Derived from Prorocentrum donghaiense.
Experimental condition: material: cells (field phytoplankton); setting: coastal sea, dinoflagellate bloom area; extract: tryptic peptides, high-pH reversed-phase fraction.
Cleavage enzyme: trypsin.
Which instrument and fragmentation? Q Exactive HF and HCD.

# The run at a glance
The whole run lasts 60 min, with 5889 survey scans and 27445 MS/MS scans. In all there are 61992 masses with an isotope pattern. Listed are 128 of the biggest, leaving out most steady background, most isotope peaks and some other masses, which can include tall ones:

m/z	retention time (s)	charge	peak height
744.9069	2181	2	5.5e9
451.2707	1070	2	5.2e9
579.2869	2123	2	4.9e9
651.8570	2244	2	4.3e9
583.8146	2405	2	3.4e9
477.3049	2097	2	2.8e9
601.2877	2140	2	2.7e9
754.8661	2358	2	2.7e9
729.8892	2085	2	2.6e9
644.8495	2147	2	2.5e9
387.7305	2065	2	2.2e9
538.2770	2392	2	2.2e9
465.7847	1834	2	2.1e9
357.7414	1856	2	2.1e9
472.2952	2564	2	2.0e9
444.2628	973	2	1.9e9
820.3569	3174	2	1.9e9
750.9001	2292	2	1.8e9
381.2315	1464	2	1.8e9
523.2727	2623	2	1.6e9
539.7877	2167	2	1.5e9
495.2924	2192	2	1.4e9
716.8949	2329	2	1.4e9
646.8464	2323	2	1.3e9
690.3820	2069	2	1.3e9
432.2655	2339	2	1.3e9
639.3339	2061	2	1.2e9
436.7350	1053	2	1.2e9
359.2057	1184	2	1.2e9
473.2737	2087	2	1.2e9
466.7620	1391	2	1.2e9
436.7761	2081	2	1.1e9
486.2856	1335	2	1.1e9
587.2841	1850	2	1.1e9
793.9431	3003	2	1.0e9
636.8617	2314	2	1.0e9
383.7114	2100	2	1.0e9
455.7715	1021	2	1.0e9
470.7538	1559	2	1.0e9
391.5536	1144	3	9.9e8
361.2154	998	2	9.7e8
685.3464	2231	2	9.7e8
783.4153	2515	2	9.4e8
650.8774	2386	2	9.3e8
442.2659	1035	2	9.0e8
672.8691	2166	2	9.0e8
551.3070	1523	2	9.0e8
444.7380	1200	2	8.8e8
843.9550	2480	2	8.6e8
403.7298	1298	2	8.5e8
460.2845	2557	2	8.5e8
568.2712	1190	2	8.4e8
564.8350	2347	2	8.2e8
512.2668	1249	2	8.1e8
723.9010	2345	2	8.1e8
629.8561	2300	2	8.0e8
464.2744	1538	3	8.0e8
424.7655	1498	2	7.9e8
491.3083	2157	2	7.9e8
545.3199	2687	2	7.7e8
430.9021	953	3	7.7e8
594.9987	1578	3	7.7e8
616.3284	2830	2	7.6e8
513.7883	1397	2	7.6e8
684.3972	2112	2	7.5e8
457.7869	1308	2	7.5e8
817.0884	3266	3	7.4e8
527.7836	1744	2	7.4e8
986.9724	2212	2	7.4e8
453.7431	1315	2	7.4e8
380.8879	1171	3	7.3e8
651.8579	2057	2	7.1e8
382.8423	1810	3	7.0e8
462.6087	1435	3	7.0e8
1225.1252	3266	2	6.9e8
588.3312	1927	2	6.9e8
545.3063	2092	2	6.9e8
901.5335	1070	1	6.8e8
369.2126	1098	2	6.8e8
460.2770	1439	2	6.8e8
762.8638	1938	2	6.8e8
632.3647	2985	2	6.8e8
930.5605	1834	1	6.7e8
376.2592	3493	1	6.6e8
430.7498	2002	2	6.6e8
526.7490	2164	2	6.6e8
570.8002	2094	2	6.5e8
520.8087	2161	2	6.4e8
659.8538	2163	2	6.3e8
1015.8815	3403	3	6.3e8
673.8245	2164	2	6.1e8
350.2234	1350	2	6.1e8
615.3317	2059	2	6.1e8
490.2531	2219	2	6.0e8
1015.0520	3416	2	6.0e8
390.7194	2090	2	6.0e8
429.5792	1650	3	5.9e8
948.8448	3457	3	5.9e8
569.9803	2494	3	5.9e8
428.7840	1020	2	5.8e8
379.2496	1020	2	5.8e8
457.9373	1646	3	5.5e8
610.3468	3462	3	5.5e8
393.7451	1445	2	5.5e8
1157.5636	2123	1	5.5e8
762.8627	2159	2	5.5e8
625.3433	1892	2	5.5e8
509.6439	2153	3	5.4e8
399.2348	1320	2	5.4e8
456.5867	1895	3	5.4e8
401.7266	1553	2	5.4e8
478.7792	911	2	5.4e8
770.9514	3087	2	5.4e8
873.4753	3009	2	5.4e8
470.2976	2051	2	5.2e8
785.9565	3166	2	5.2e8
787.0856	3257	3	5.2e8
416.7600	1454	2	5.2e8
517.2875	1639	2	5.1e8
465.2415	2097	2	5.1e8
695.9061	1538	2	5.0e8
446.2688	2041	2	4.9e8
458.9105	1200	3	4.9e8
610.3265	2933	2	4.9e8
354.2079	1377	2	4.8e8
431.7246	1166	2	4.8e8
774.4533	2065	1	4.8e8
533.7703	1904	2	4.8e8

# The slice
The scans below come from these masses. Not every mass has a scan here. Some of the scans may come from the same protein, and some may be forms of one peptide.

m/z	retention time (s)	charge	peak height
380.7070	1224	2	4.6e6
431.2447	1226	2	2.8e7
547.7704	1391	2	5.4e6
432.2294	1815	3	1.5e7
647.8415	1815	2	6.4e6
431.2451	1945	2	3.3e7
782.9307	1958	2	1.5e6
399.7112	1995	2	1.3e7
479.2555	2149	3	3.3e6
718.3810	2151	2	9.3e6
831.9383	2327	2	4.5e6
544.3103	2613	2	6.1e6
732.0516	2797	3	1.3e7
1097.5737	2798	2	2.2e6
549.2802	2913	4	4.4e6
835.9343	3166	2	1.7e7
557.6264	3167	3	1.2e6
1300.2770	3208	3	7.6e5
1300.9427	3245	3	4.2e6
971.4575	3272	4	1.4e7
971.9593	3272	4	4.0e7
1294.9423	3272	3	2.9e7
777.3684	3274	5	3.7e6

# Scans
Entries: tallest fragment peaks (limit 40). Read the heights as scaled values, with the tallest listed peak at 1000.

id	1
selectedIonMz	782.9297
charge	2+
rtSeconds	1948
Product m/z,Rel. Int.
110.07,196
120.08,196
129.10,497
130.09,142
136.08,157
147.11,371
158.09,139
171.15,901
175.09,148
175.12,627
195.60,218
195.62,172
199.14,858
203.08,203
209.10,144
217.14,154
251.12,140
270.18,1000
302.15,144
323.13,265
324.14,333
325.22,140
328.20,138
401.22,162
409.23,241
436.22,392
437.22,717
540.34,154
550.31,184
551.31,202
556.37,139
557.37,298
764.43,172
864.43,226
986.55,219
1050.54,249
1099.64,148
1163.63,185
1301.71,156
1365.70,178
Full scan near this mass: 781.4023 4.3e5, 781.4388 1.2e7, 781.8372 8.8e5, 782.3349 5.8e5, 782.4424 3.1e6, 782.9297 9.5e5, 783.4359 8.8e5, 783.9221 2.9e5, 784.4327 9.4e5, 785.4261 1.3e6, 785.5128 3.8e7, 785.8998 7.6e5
Assignments: 147.11 y1, 1050.54 y9, 1163.63 y10, 270.18 b3, 401.22 b4, 129.10 y1-H2O, 130.09 y1-NH3
Match: VIGMIDEMVSTLKK picked at isotope +1, probability 0.75
From: Uncharacterized protein (PCOR1329_LOCUS51872, A0ABN9UX88, Prorocentrum cordatum), if the peptide is right

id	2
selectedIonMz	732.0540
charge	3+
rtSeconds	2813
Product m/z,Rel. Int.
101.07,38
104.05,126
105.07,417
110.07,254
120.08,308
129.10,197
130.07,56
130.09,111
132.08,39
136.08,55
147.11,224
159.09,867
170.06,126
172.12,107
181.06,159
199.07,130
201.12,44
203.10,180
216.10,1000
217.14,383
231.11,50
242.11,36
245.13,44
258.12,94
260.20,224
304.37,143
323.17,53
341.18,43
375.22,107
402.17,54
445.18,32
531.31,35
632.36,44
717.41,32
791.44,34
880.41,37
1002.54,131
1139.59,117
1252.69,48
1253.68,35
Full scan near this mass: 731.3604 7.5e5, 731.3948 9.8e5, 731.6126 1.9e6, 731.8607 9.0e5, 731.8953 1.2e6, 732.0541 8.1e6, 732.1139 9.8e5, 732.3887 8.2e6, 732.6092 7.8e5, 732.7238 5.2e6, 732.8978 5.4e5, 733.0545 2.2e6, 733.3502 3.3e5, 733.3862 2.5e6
Assignments: 147.11 y1, 260.20 y2, 375.22 y3, 531.31 y5, 632.36 y6, 1002.54 y10, 1139.59 y11, 216.10 b2, 402.17 b3, 129.10 y1-H2O, 130.09 y1-NH3, 199.07 b2-NH3, 201.12 internal SI, 242.11 internal PGS, 101.07 imm(Q), 110.07 imm(H), 159.09 imm(W)
Match: SQWPGSISIVHGVDVTGVDLK, probability 0.90
From: Uncharacterized protein (PCOR1329_LOCUS15078, A0ABN9QXC2, Prorocentrum cordatum)

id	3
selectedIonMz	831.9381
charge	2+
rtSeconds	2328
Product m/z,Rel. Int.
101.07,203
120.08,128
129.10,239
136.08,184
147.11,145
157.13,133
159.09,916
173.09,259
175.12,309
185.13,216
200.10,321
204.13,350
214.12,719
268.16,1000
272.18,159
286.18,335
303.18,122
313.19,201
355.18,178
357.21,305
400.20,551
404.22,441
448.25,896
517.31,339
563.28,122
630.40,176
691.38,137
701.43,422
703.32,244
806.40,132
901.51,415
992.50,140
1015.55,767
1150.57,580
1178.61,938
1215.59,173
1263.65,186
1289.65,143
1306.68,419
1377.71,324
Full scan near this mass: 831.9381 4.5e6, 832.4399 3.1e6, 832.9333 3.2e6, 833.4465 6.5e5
Assignments: 175.12 y1, 303.18 y2, 901.51 y8, 1015.55 y9, 1178.61 y10, 1306.68 y11, 1377.71 y12, 286.18 b3, 357.21 b4, 1289.65 y11-NH3, 268.16 b3-H2O, 101.07 imm(Q), 136.08 imm(Y)
Match: SVVAQYNASQ(deam)LVVQR, probability 0.75; else SVVAQYNASQLVVQ(deam)R, probability 0.05
Localization is not certain.
From: Prohibitin (PCOR1329_LOCUS77453, A0ABN9XNS0, Prorocentrum cordatum), if the peptide is right

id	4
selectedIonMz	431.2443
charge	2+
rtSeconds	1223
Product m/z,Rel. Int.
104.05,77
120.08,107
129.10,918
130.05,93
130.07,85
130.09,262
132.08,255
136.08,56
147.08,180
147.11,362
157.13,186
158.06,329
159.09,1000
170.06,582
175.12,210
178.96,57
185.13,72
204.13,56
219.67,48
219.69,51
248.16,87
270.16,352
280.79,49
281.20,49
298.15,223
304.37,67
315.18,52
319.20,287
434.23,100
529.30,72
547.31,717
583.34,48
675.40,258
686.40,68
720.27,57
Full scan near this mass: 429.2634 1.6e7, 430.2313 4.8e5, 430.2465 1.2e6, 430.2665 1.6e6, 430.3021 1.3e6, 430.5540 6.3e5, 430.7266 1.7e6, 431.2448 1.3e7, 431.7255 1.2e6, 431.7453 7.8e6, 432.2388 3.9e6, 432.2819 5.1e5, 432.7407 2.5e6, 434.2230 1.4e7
Assignments: 147.11 y1, 248.16 y2, 319.20 y3, 434.23 y4, 547.31 y5, 675.40 y6, 315.18 b2, 129.10 y1-H2O, 130.09 y1-NH3, 529.30 y5-H2O, 298.15 b2-NH3, 159.09 imm(W)
Match: WKLDATK, probability 0.99
From: Uncharacterized protein (PCOR1329_LOCUS5571, A0ABN9PSI0, Prorocentrum cordatum)

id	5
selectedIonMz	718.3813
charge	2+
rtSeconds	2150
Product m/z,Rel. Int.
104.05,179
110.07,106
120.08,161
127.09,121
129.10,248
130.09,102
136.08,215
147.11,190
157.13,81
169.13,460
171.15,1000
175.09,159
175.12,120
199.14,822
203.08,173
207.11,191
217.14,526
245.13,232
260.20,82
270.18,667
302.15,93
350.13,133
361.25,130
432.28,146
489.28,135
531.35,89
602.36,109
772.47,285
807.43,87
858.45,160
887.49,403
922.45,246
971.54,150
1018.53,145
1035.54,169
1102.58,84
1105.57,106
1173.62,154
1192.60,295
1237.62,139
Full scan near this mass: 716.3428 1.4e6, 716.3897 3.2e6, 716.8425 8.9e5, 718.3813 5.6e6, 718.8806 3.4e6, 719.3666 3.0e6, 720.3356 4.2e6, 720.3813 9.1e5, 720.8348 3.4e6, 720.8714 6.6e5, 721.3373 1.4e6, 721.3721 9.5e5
Assignments: 147.11 y1, 260.20 y2, 361.25 y3, 807.43 y7, 922.45 y8, 1035.54 y9, 270.18 b3, 129.10 y1-H2O, 130.09 y1-NH3, 302.15 internal IGM, 104.05 imm(M)
Match: VIGMIDEMVSTLK, probability 0.95
From: Uncharacterized protein (PCOR1329_LOCUS51872, A0ABN9UX88, Prorocentrum cordatum)

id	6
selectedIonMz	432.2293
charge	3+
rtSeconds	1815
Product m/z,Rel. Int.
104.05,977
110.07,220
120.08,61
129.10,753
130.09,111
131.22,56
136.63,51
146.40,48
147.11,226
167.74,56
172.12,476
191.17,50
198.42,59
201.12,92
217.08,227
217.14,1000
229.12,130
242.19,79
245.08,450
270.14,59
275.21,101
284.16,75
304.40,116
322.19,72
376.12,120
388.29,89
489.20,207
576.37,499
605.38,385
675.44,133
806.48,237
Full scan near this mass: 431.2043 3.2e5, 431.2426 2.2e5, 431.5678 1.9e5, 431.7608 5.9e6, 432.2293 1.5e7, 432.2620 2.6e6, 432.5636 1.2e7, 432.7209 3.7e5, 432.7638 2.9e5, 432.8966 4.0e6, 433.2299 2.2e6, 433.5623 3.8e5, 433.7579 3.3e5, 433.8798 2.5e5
Assignments: 147.11 y1, 275.21 y2, 388.29 y3, 576.37 y5, 675.44 y6, 806.48 y7, 489.20 b4, 129.10 y1-H2O, 130.09 y1-NH3, 217.14 a2, 201.12 internal ID-CO, 217.08 internal DE-CO, 229.12 internal ID, 242.19 internal LK, 245.08 internal DE, 376.12 internal DEM, 104.05 imm(M)
Match: MIDEMVSTLKK, probability 0.99
From: Uncharacterized protein (PCOR1329_LOCUS51872, A0ABN9UX88, Prorocentrum cordatum)

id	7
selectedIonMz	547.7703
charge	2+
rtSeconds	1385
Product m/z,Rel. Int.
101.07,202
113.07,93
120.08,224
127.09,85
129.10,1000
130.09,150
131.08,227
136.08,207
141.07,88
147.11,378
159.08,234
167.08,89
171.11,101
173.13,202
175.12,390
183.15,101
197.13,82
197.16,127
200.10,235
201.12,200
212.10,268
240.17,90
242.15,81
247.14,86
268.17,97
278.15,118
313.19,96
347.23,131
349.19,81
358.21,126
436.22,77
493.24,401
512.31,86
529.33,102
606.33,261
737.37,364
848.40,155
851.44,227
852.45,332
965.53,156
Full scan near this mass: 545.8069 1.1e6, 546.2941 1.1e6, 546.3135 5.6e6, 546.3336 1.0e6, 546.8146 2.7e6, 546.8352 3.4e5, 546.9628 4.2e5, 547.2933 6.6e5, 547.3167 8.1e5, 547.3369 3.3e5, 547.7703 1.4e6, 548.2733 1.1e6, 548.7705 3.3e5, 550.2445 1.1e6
Assignments: 147.11 y1, 278.15 y2, 349.19 y3, 436.22 y4, 493.24 y5, 606.33 y6, 737.37 y7, 159.08 b2, 129.10 y1-H2O, 130.09 y1-NH3, 848.40 y8-NH3, 141.07 b2-H2O, 212.10 b3-H2O, 131.08 a2, 101.07 imm(Q)
Match: ASAQMIGSAMK, probability 0.99
From: Prohibitin (PCOR1329_LOCUS77453, A0ABN9XNS0, Prorocentrum cordatum)

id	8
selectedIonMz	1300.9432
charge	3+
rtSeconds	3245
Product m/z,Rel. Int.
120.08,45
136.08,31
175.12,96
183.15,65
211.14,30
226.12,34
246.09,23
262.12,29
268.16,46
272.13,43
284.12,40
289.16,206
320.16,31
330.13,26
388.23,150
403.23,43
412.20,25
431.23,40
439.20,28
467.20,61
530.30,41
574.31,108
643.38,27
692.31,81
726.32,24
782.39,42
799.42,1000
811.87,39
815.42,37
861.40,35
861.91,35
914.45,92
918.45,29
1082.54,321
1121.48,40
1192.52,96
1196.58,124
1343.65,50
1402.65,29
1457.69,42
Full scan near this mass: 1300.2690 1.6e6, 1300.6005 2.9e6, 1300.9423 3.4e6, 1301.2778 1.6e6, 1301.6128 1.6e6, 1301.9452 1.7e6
Assignments: 175.12 y1, 289.16 y2, 388.23 y3, 574.31 y4, 799.42 y6, 914.45 y7, 1082.54 y9, 1196.58 y10, 1343.65 y11, 1457.69 y12, 467.20 b5, 692.31 b8, 1121.48 b12, 1192.52 b13, 1402.65 b15, 811.87 b17++, 272.13 y2-NH3, 782.39 y6-NH3, 439.20 a5, 183.15 internal PI-CO, 211.14 internal PI, 226.12 internal PQ, 246.09 internal MN, 262.12 internal NF, 268.16 internal PIG, 284.12 internal PAD, 320.16 internal GYV, 330.13 internal AEE, 412.20 internal PQW, 431.23 internal PIGY, 530.30 internal PIGYV, 643.38 internal PIGYVL, 120.08 imm(F), 136.08 imm(Y)
Match: ANSGHPGAPM(ox)GQAPIGYVLFAEEMNFNPADPQWVNR picked at isotope +2, probability 0.80; else ANSGHPGAP(ox)MGQAPIGYVLFAEEMNFNPADPQWVNR picked at isotope +2, probability 0.05
Localization is not certain.
From: a variant or close relative of transketolase (PCOR1329_LOCUS19840, A0ABN9RHA0, Prorocentrum cordatum)

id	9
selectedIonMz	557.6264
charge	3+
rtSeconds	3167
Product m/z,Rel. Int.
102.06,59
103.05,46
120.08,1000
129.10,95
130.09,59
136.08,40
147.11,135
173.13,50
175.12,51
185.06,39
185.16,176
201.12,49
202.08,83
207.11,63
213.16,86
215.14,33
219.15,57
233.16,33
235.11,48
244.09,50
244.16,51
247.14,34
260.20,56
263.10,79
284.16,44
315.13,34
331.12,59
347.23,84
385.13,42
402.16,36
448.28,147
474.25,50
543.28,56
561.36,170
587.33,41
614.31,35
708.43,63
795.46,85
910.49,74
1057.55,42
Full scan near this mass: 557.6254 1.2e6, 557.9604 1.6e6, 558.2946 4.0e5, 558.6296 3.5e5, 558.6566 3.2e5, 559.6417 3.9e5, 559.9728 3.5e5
Assignments: 147.11 y1, 260.20 y2, 347.23 y3, 448.28 y4, 561.36 y5, 708.43 y6, 795.46 y7, 910.49 y8, 1057.55 y9, 213.16 b2, 543.28 b5, 614.31 b6, 129.10 y1-H2O, 130.09 y1-NH3, 185.16 a2, 173.13 internal LS-CO, 201.12 internal LS, 202.08 internal SN, 207.11 internal SF-CO, 215.14 internal LT, 235.11 internal SF, 244.09 internal NE, 263.10 internal FD, 315.13 internal NEA, 331.12 internal SNE, 402.16 internal SNEA, 102.06 imm(E), 120.08 imm(F)
Match: VLSNEAFDSFLTSIK, probability 0.99
From: At4g15545-like C-terminal domain-containing protein (PCOR1329_LOCUS35586, A0ABN9T537, Prorocentrum cordatum)

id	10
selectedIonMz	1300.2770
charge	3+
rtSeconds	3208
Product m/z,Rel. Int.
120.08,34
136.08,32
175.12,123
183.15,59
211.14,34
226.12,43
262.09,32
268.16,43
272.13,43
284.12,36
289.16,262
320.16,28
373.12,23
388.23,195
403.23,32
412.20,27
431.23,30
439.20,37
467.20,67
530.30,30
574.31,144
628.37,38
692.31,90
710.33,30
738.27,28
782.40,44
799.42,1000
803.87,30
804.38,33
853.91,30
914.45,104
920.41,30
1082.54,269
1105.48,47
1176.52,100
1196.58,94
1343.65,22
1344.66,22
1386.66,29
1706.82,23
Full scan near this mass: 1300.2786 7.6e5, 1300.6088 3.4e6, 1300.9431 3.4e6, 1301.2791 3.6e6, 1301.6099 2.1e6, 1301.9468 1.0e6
Assignments: 175.12 y1, 289.16 y2, 388.23 y3, 574.31 y4, 799.42 y6, 914.45 y7, 1082.54 y9, 1196.58 y10, 1343.65 y11, 467.20 b5, 692.31 b8, 920.41 b10, 1105.48 b12, 1176.52 b13, 1386.66 b15, 803.87 b17++, 272.13 y2-NH3, 782.40 y6-NH3, 183.15 internal PI-CO, 211.14 internal PI, 226.12 internal PQ, 262.09 internal M(ox)N, 268.16 internal PIG, 284.12 internal PAD, 320.16 internal GYV, 412.20 internal PQW, 431.23 internal PIGY, 530.30 internal PIGYV, 120.08 imm(F), 136.08 imm(Y), 804.38 b17++ isotope, 1344.66 y11 isotope
Match: ANSGHPGAPMGQAPIGYVLFAEEM(ox)NFNPADPQWVNR, probability 0.90
From: a variant or close relative of transketolase (PCOR1329_LOCUS19840, A0ABN9RHA0, Prorocentrum cordatum)

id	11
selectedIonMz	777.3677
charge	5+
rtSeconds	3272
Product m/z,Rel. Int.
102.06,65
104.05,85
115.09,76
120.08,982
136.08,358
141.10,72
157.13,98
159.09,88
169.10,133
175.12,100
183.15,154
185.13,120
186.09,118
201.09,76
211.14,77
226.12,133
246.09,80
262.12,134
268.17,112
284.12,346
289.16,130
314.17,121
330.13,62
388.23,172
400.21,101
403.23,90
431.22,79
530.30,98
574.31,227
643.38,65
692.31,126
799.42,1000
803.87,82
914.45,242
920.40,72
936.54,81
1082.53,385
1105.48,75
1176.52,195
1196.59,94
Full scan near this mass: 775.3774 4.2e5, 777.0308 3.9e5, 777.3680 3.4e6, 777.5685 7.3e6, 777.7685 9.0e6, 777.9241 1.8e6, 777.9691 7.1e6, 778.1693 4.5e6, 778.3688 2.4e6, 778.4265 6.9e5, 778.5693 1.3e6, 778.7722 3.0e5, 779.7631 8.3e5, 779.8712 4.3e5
Compared with scan 10, this peptide measures about 16.01 Da lighter. The peaks in common include that scan's y1, y2, y3, y4, y6, y7, y9 and y10.
Assignments: 175.12 y1, 289.16 y2, 388.23 y3, 574.31 y4, 799.42 y6, 400.21 y6++, 914.45 y7, 1082.53 y9, 1196.59 y10, 186.09 b2, 692.31 b8, 920.40 b10, 1105.48 b12, 1176.52 b13, 803.87 b17++, 141.10 internal AP-CO, 169.10 internal AP, 183.15 internal PI-CO, 201.09 internal AE, 211.14 internal PI, 226.12 internal PQ, 246.09 internal MN, 262.12 internal NF, 268.17 internal PIG, 284.12 internal PAD, 330.13 internal AEE, 431.22 internal PIGY, 530.30 internal PIGYV, 643.38 internal PIGYVL, 102.06 imm(E), 104.05 imm(M), 120.08 imm(F), 136.08 imm(Y), 159.09 imm(W)
Match: ANSGHPGAPMGQAPIGYVLFAEEMNFNPADPQWVNR, probability 0.90
From: a variant or close relative of transketolase (PCOR1329_LOCUS19840, A0ABN9RHA0, Prorocentrum cordatum)

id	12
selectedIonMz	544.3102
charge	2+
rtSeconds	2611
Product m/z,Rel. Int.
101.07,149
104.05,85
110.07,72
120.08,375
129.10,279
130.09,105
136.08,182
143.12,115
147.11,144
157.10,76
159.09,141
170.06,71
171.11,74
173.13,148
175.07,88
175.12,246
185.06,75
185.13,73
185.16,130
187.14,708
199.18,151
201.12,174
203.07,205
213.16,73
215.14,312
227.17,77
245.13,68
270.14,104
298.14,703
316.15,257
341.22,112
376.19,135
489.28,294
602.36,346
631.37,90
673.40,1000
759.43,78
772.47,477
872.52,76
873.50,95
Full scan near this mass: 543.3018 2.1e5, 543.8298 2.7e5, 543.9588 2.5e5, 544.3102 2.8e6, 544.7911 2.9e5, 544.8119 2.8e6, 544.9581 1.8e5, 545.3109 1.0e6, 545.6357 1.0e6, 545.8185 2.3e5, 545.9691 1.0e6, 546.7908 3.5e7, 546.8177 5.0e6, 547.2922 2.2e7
Assignments: 175.12 y1, 376.19 y3, 489.28 y4, 602.36 y5, 673.40 y6, 772.47 y7, 203.07 b2, 316.15 b3, 245.13 y2-NH3, 185.06 b2-H2O, 298.14 b3-H2O, 175.07 a2, 143.12 internal VA-CO, 171.11 internal VA, 173.13 internal SL-CO, 185.13 internal AL, 185.16 internal LV-CO, 199.18 internal LL-CO, 201.12 internal SL, 213.16 internal LV, 227.17 internal LL, 341.22 internal LLN
Match: DSLVALLNSR, probability 0.99
From: Uncharacterized protein (PCOR1329_LOCUS47673, A0ABN9UDL9, Prorocentrum cordatum)

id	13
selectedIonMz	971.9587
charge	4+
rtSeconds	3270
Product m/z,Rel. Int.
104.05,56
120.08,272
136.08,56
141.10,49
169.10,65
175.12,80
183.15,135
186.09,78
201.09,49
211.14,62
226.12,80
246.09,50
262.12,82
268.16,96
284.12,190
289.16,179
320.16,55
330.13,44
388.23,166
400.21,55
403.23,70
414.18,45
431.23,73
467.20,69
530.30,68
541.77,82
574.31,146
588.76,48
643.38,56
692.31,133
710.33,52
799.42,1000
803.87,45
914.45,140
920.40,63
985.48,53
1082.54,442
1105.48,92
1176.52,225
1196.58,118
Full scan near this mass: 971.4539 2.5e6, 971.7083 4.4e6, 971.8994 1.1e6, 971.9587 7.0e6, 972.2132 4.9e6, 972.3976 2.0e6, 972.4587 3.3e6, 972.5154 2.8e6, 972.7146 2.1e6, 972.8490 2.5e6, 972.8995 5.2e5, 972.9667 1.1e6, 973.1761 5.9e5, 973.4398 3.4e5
Assignments: 175.12 y1, 289.16 y2, 388.23 y3, 574.31 y4, 799.42 y6, 400.21 y6++, 914.45 y7, 985.48 y8, 1082.54 y9, 541.77 y9++, 1196.58 y10, 186.09 b2, 467.20 b5, 692.31 b8, 920.40 b10, 1105.48 b12, 1176.52 b13, 588.76 b13++, 803.87 b17++, 141.10 internal AP-CO, 169.10 internal AP, 183.15 internal PI-CO, 201.09 internal AE, 211.14 internal PI, 226.12 internal PQ, 246.09 internal MN, 262.12 internal NF, 268.16 internal PIG, 284.12 internal PAD, 320.16 internal GYV, 330.13 internal AEE, 414.18 internal PMGQ, 431.23 internal PIGY, 530.30 internal PIGYV, 643.38 internal PIGYVL, 104.05 imm(M), 120.08 imm(F), 136.08 imm(Y)
Match: ANSGHPGAPMGQAPIGYVLFAEEMNFNPADPQWVNR picked at isotope +2, probability 0.80; else ANSGHPGAPMGQAPIGYVLFAEEMN(deam)FNPADPQWVNR picked at isotope +1, probability 0.05
Deamidation and a 13C precursor both add about 1 Da.
From: a variant or close relative of transketolase (PCOR1329_LOCUS19840, A0ABN9RHA0, Prorocentrum cordatum)

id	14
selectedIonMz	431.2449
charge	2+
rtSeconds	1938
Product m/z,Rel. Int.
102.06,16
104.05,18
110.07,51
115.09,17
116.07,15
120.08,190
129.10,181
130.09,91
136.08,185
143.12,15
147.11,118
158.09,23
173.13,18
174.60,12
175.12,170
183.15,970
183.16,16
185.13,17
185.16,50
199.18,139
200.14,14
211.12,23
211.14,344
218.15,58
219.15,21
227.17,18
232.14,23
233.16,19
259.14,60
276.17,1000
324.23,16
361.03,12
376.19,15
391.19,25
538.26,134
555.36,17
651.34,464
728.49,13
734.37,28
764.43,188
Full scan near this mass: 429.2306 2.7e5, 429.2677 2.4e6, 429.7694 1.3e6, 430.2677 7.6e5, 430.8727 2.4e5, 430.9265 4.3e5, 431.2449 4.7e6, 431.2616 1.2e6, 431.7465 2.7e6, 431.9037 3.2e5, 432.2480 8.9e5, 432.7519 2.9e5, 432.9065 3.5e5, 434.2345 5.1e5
Assignments: 175.12 y1, 276.17 y2, 391.19 y3, 538.26 y4, 651.34 y5, 764.43 y6, 211.14 b2, 324.23 b3, 158.09 y1-NH3, 259.14 y2-NH3, 183.15 a2, 199.18 internal II-CO, 227.17 internal II, 376.19 internal IFD, 120.08 imm(F)
Match: PIIFDTR, probability 0.98
From: Prohibitin (PCOR1329_LOCUS77453, A0ABN9XNS0, Prorocentrum cordatum)

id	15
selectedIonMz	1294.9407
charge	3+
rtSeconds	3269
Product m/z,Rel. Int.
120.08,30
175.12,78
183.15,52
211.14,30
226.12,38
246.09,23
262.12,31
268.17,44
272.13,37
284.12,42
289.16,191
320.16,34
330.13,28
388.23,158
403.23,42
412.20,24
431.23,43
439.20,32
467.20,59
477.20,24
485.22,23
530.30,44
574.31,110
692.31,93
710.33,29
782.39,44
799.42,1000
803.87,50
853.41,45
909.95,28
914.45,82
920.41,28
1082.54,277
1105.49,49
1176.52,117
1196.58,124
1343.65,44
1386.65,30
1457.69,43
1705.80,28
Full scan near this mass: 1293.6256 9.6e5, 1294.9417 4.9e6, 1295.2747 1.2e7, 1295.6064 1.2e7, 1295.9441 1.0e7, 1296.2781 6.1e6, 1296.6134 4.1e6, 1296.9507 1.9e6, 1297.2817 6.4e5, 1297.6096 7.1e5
The same neutral mass as scan 11, at another charge and at about the same time. Shared peaks include that scan's y1, y2, y3, y4, y6, y7, y9 and y10.
Assignments: 175.12 y1, 289.16 y2, 388.23 y3, 574.31 y4, 799.42 y6, 914.45 y7, 1082.54 y9, 1196.58 y10, 1343.65 y11, 1457.69 y12, 467.20 b5, 692.31 b8, 920.41 b10, 1105.49 b12, 1176.52 b13, 1386.65 b15, 803.87 b17++, 1705.80 b18, 853.41 b18++, 909.95 b19++, 272.13 y2-NH3, 782.39 y6-NH3, 439.20 a5, 183.15 internal PI-CO, 211.14 internal PI, 226.12 internal PQ, 246.09 internal MN, 262.12 internal NF, 268.17 internal PIG, 284.12 internal PAD, 320.16 internal GYV, 330.13 internal AEE, 412.20 internal PQW, 431.23 internal PIGY, 477.20 internal FAEE, 485.22 internal PMGQA, 530.30 internal PIGYV, 120.08 imm(F)
Match: ANSGHPGAPMGQAPIGYVLFAEEMNFNPADPQWVNR, probability 0.99
From: a variant or close relative of transketolase (PCOR1329_LOCUS19840, A0ABN9RHA0, Prorocentrum cordatum)

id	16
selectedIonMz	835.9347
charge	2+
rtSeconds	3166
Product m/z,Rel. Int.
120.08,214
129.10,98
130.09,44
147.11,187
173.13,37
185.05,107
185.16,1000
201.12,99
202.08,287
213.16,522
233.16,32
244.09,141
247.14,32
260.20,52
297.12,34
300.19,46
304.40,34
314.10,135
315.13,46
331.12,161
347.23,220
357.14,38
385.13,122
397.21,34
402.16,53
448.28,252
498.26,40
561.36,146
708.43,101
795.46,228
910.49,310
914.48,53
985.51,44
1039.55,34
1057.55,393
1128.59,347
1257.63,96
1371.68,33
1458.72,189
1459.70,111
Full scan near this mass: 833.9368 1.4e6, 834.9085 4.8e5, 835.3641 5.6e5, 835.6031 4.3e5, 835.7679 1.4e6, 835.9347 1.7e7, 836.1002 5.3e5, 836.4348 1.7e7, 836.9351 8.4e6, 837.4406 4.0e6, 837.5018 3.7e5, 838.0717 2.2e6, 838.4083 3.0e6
Same neutral mass as scan 9, at another charge and at about the same time. Shared peaks include scan 9's y2, y3, y4, y5, y6, y7, y8 and y9.
Assignments: 147.11 y1, 260.20 y2, 347.23 y3, 448.28 y4, 561.36 y5, 708.43 y6, 795.46 y7, 910.49 y8, 1057.55 y9, 1128.59 y10, 1257.63 y11, 1371.68 y12, 1458.72 y13, 213.16 b2, 300.19 b3, 129.10 y1-H2O, 130.09 y1-NH3, 1039.55 y9-H2O, 397.21 b4-NH3, 185.16 a2, 173.13 internal LS-CO, 201.12 internal LS, 202.08 internal SN, 244.09 internal NE, 297.12 internal NEA-H2O, 315.13 internal NEA, 331.12 internal SNE, 402.16 internal SNEA, 120.08 imm(F)
Match: VLSNEAFDSFLTSIK, probability 0.99
From: At4g15545-like C-terminal domain-containing protein (PCOR1329_LOCUS35586, A0ABN9T537, Prorocentrum cordatum)

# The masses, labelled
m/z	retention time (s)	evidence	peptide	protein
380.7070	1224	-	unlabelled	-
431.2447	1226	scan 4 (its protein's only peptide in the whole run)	WKLDATK	Uncharacterized protein (A0ABN9PSI0) (rests on one peptide)
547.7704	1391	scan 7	ASAQMIGSAMK	Prohibitin (A0ABN9XNS0)
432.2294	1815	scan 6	MIDEMVSTLKK	Uncharacterized protein (A0ABN9UX88)
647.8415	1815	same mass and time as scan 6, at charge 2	MIDEMVSTLKK	Uncharacterized protein (A0ABN9UX88)
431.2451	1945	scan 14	PIIFDTR	Prohibitin (A0ABN9XNS0)
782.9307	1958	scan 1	VIGMIDEMVSTLKK picked at isotope +1 (uncertain)	Uncharacterized protein (A0ABN9UX88), if the peptide is right
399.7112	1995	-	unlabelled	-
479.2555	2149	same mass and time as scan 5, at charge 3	VIGMIDEMVSTLK	Uncharacterized protein (A0ABN9UX88)
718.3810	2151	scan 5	VIGMIDEMVSTLK	Uncharacterized protein (A0ABN9UX88)
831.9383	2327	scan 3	SVVAQYNASQ(deam)LVVQR (uncertain)	Prohibitin (A0ABN9XNS0), if the peptide is right
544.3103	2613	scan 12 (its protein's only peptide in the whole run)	DSLVALLNSR	Uncharacterized protein (A0ABN9UDL9) (rests on one peptide)
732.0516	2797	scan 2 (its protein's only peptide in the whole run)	SQWPGSISIVHGVDVTGVDLK	Uncharacterized protein (A0ABN9QXC2) (rests on one peptide)
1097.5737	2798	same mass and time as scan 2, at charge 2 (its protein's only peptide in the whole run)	SQWPGSISIVHGVDVTGVDLK	Uncharacterized protein (A0ABN9QXC2) (rests on one peptide)
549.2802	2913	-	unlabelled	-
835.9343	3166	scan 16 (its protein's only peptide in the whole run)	VLSNEAFDSFLTSIK	At4g15545-like C-terminal domain-containing protein (A0ABN9T537) (rests on one peptide)
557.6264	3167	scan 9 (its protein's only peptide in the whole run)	VLSNEAFDSFLTSIK	At4g15545-like C-terminal domain-containing protein (A0ABN9T537) (rests on one peptide)
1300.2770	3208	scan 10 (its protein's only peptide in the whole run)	ANSGHPGAPMGQAPIGYVLFAEEM(ox)NFNPADPQWVNR	a variant or close relative of transketolase (A0ABN9RHA0) (rests on one peptide)
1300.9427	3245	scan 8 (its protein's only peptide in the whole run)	ANSGHPGAPM(ox)GQAPIGYVLFAEEMNFNPADPQWVNR picked at isotope +2 (site uncertain)	a variant or close relative of transketolase (A0ABN9RHA0) (rests on one peptide)
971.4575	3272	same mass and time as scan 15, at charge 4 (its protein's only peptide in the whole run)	ANSGHPGAPMGQAPIGYVLFAEEMNFNPADPQWVNR	a variant or close relative of transketolase (A0ABN9RHA0) (rests on one peptide)
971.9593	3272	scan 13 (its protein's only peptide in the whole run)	ANSGHPGAPMGQAPIGYVLFAEEMNFNPADPQWVNR picked at isotope +2 (uncertain)	a variant or close relative of transketolase (A0ABN9RHA0) (rests on one peptide)
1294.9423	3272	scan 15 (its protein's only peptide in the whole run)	ANSGHPGAPMGQAPIGYVLFAEEMNFNPADPQWVNR	a variant or close relative of transketolase (A0ABN9RHA0) (rests on one peptide)
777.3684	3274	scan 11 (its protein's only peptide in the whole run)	ANSGHPGAPMGQAPIGYVLFAEEMNFNPADPQWVNR	a variant or close relative of transketolase (A0ABN9RHA0) (rests on one peptide)

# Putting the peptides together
- Scans 5 and 6: 2 peptides of Uncharacterized protein (PCOR1329_LOCUS51872, A0ABN9UX88, Prorocentrum cordatum). These scans cover residues 87-100 of its 383 residues. Scan 1 may belong here too.
- Scans 7 and 14: 2 peptides of Prohibitin (PCOR1329_LOCUS77453, A0ABN9XNS0, Prorocentrum cordatum). These scans cover residues 76-82 and 231-241 of its 300 residues. Scan 3 may belong here too.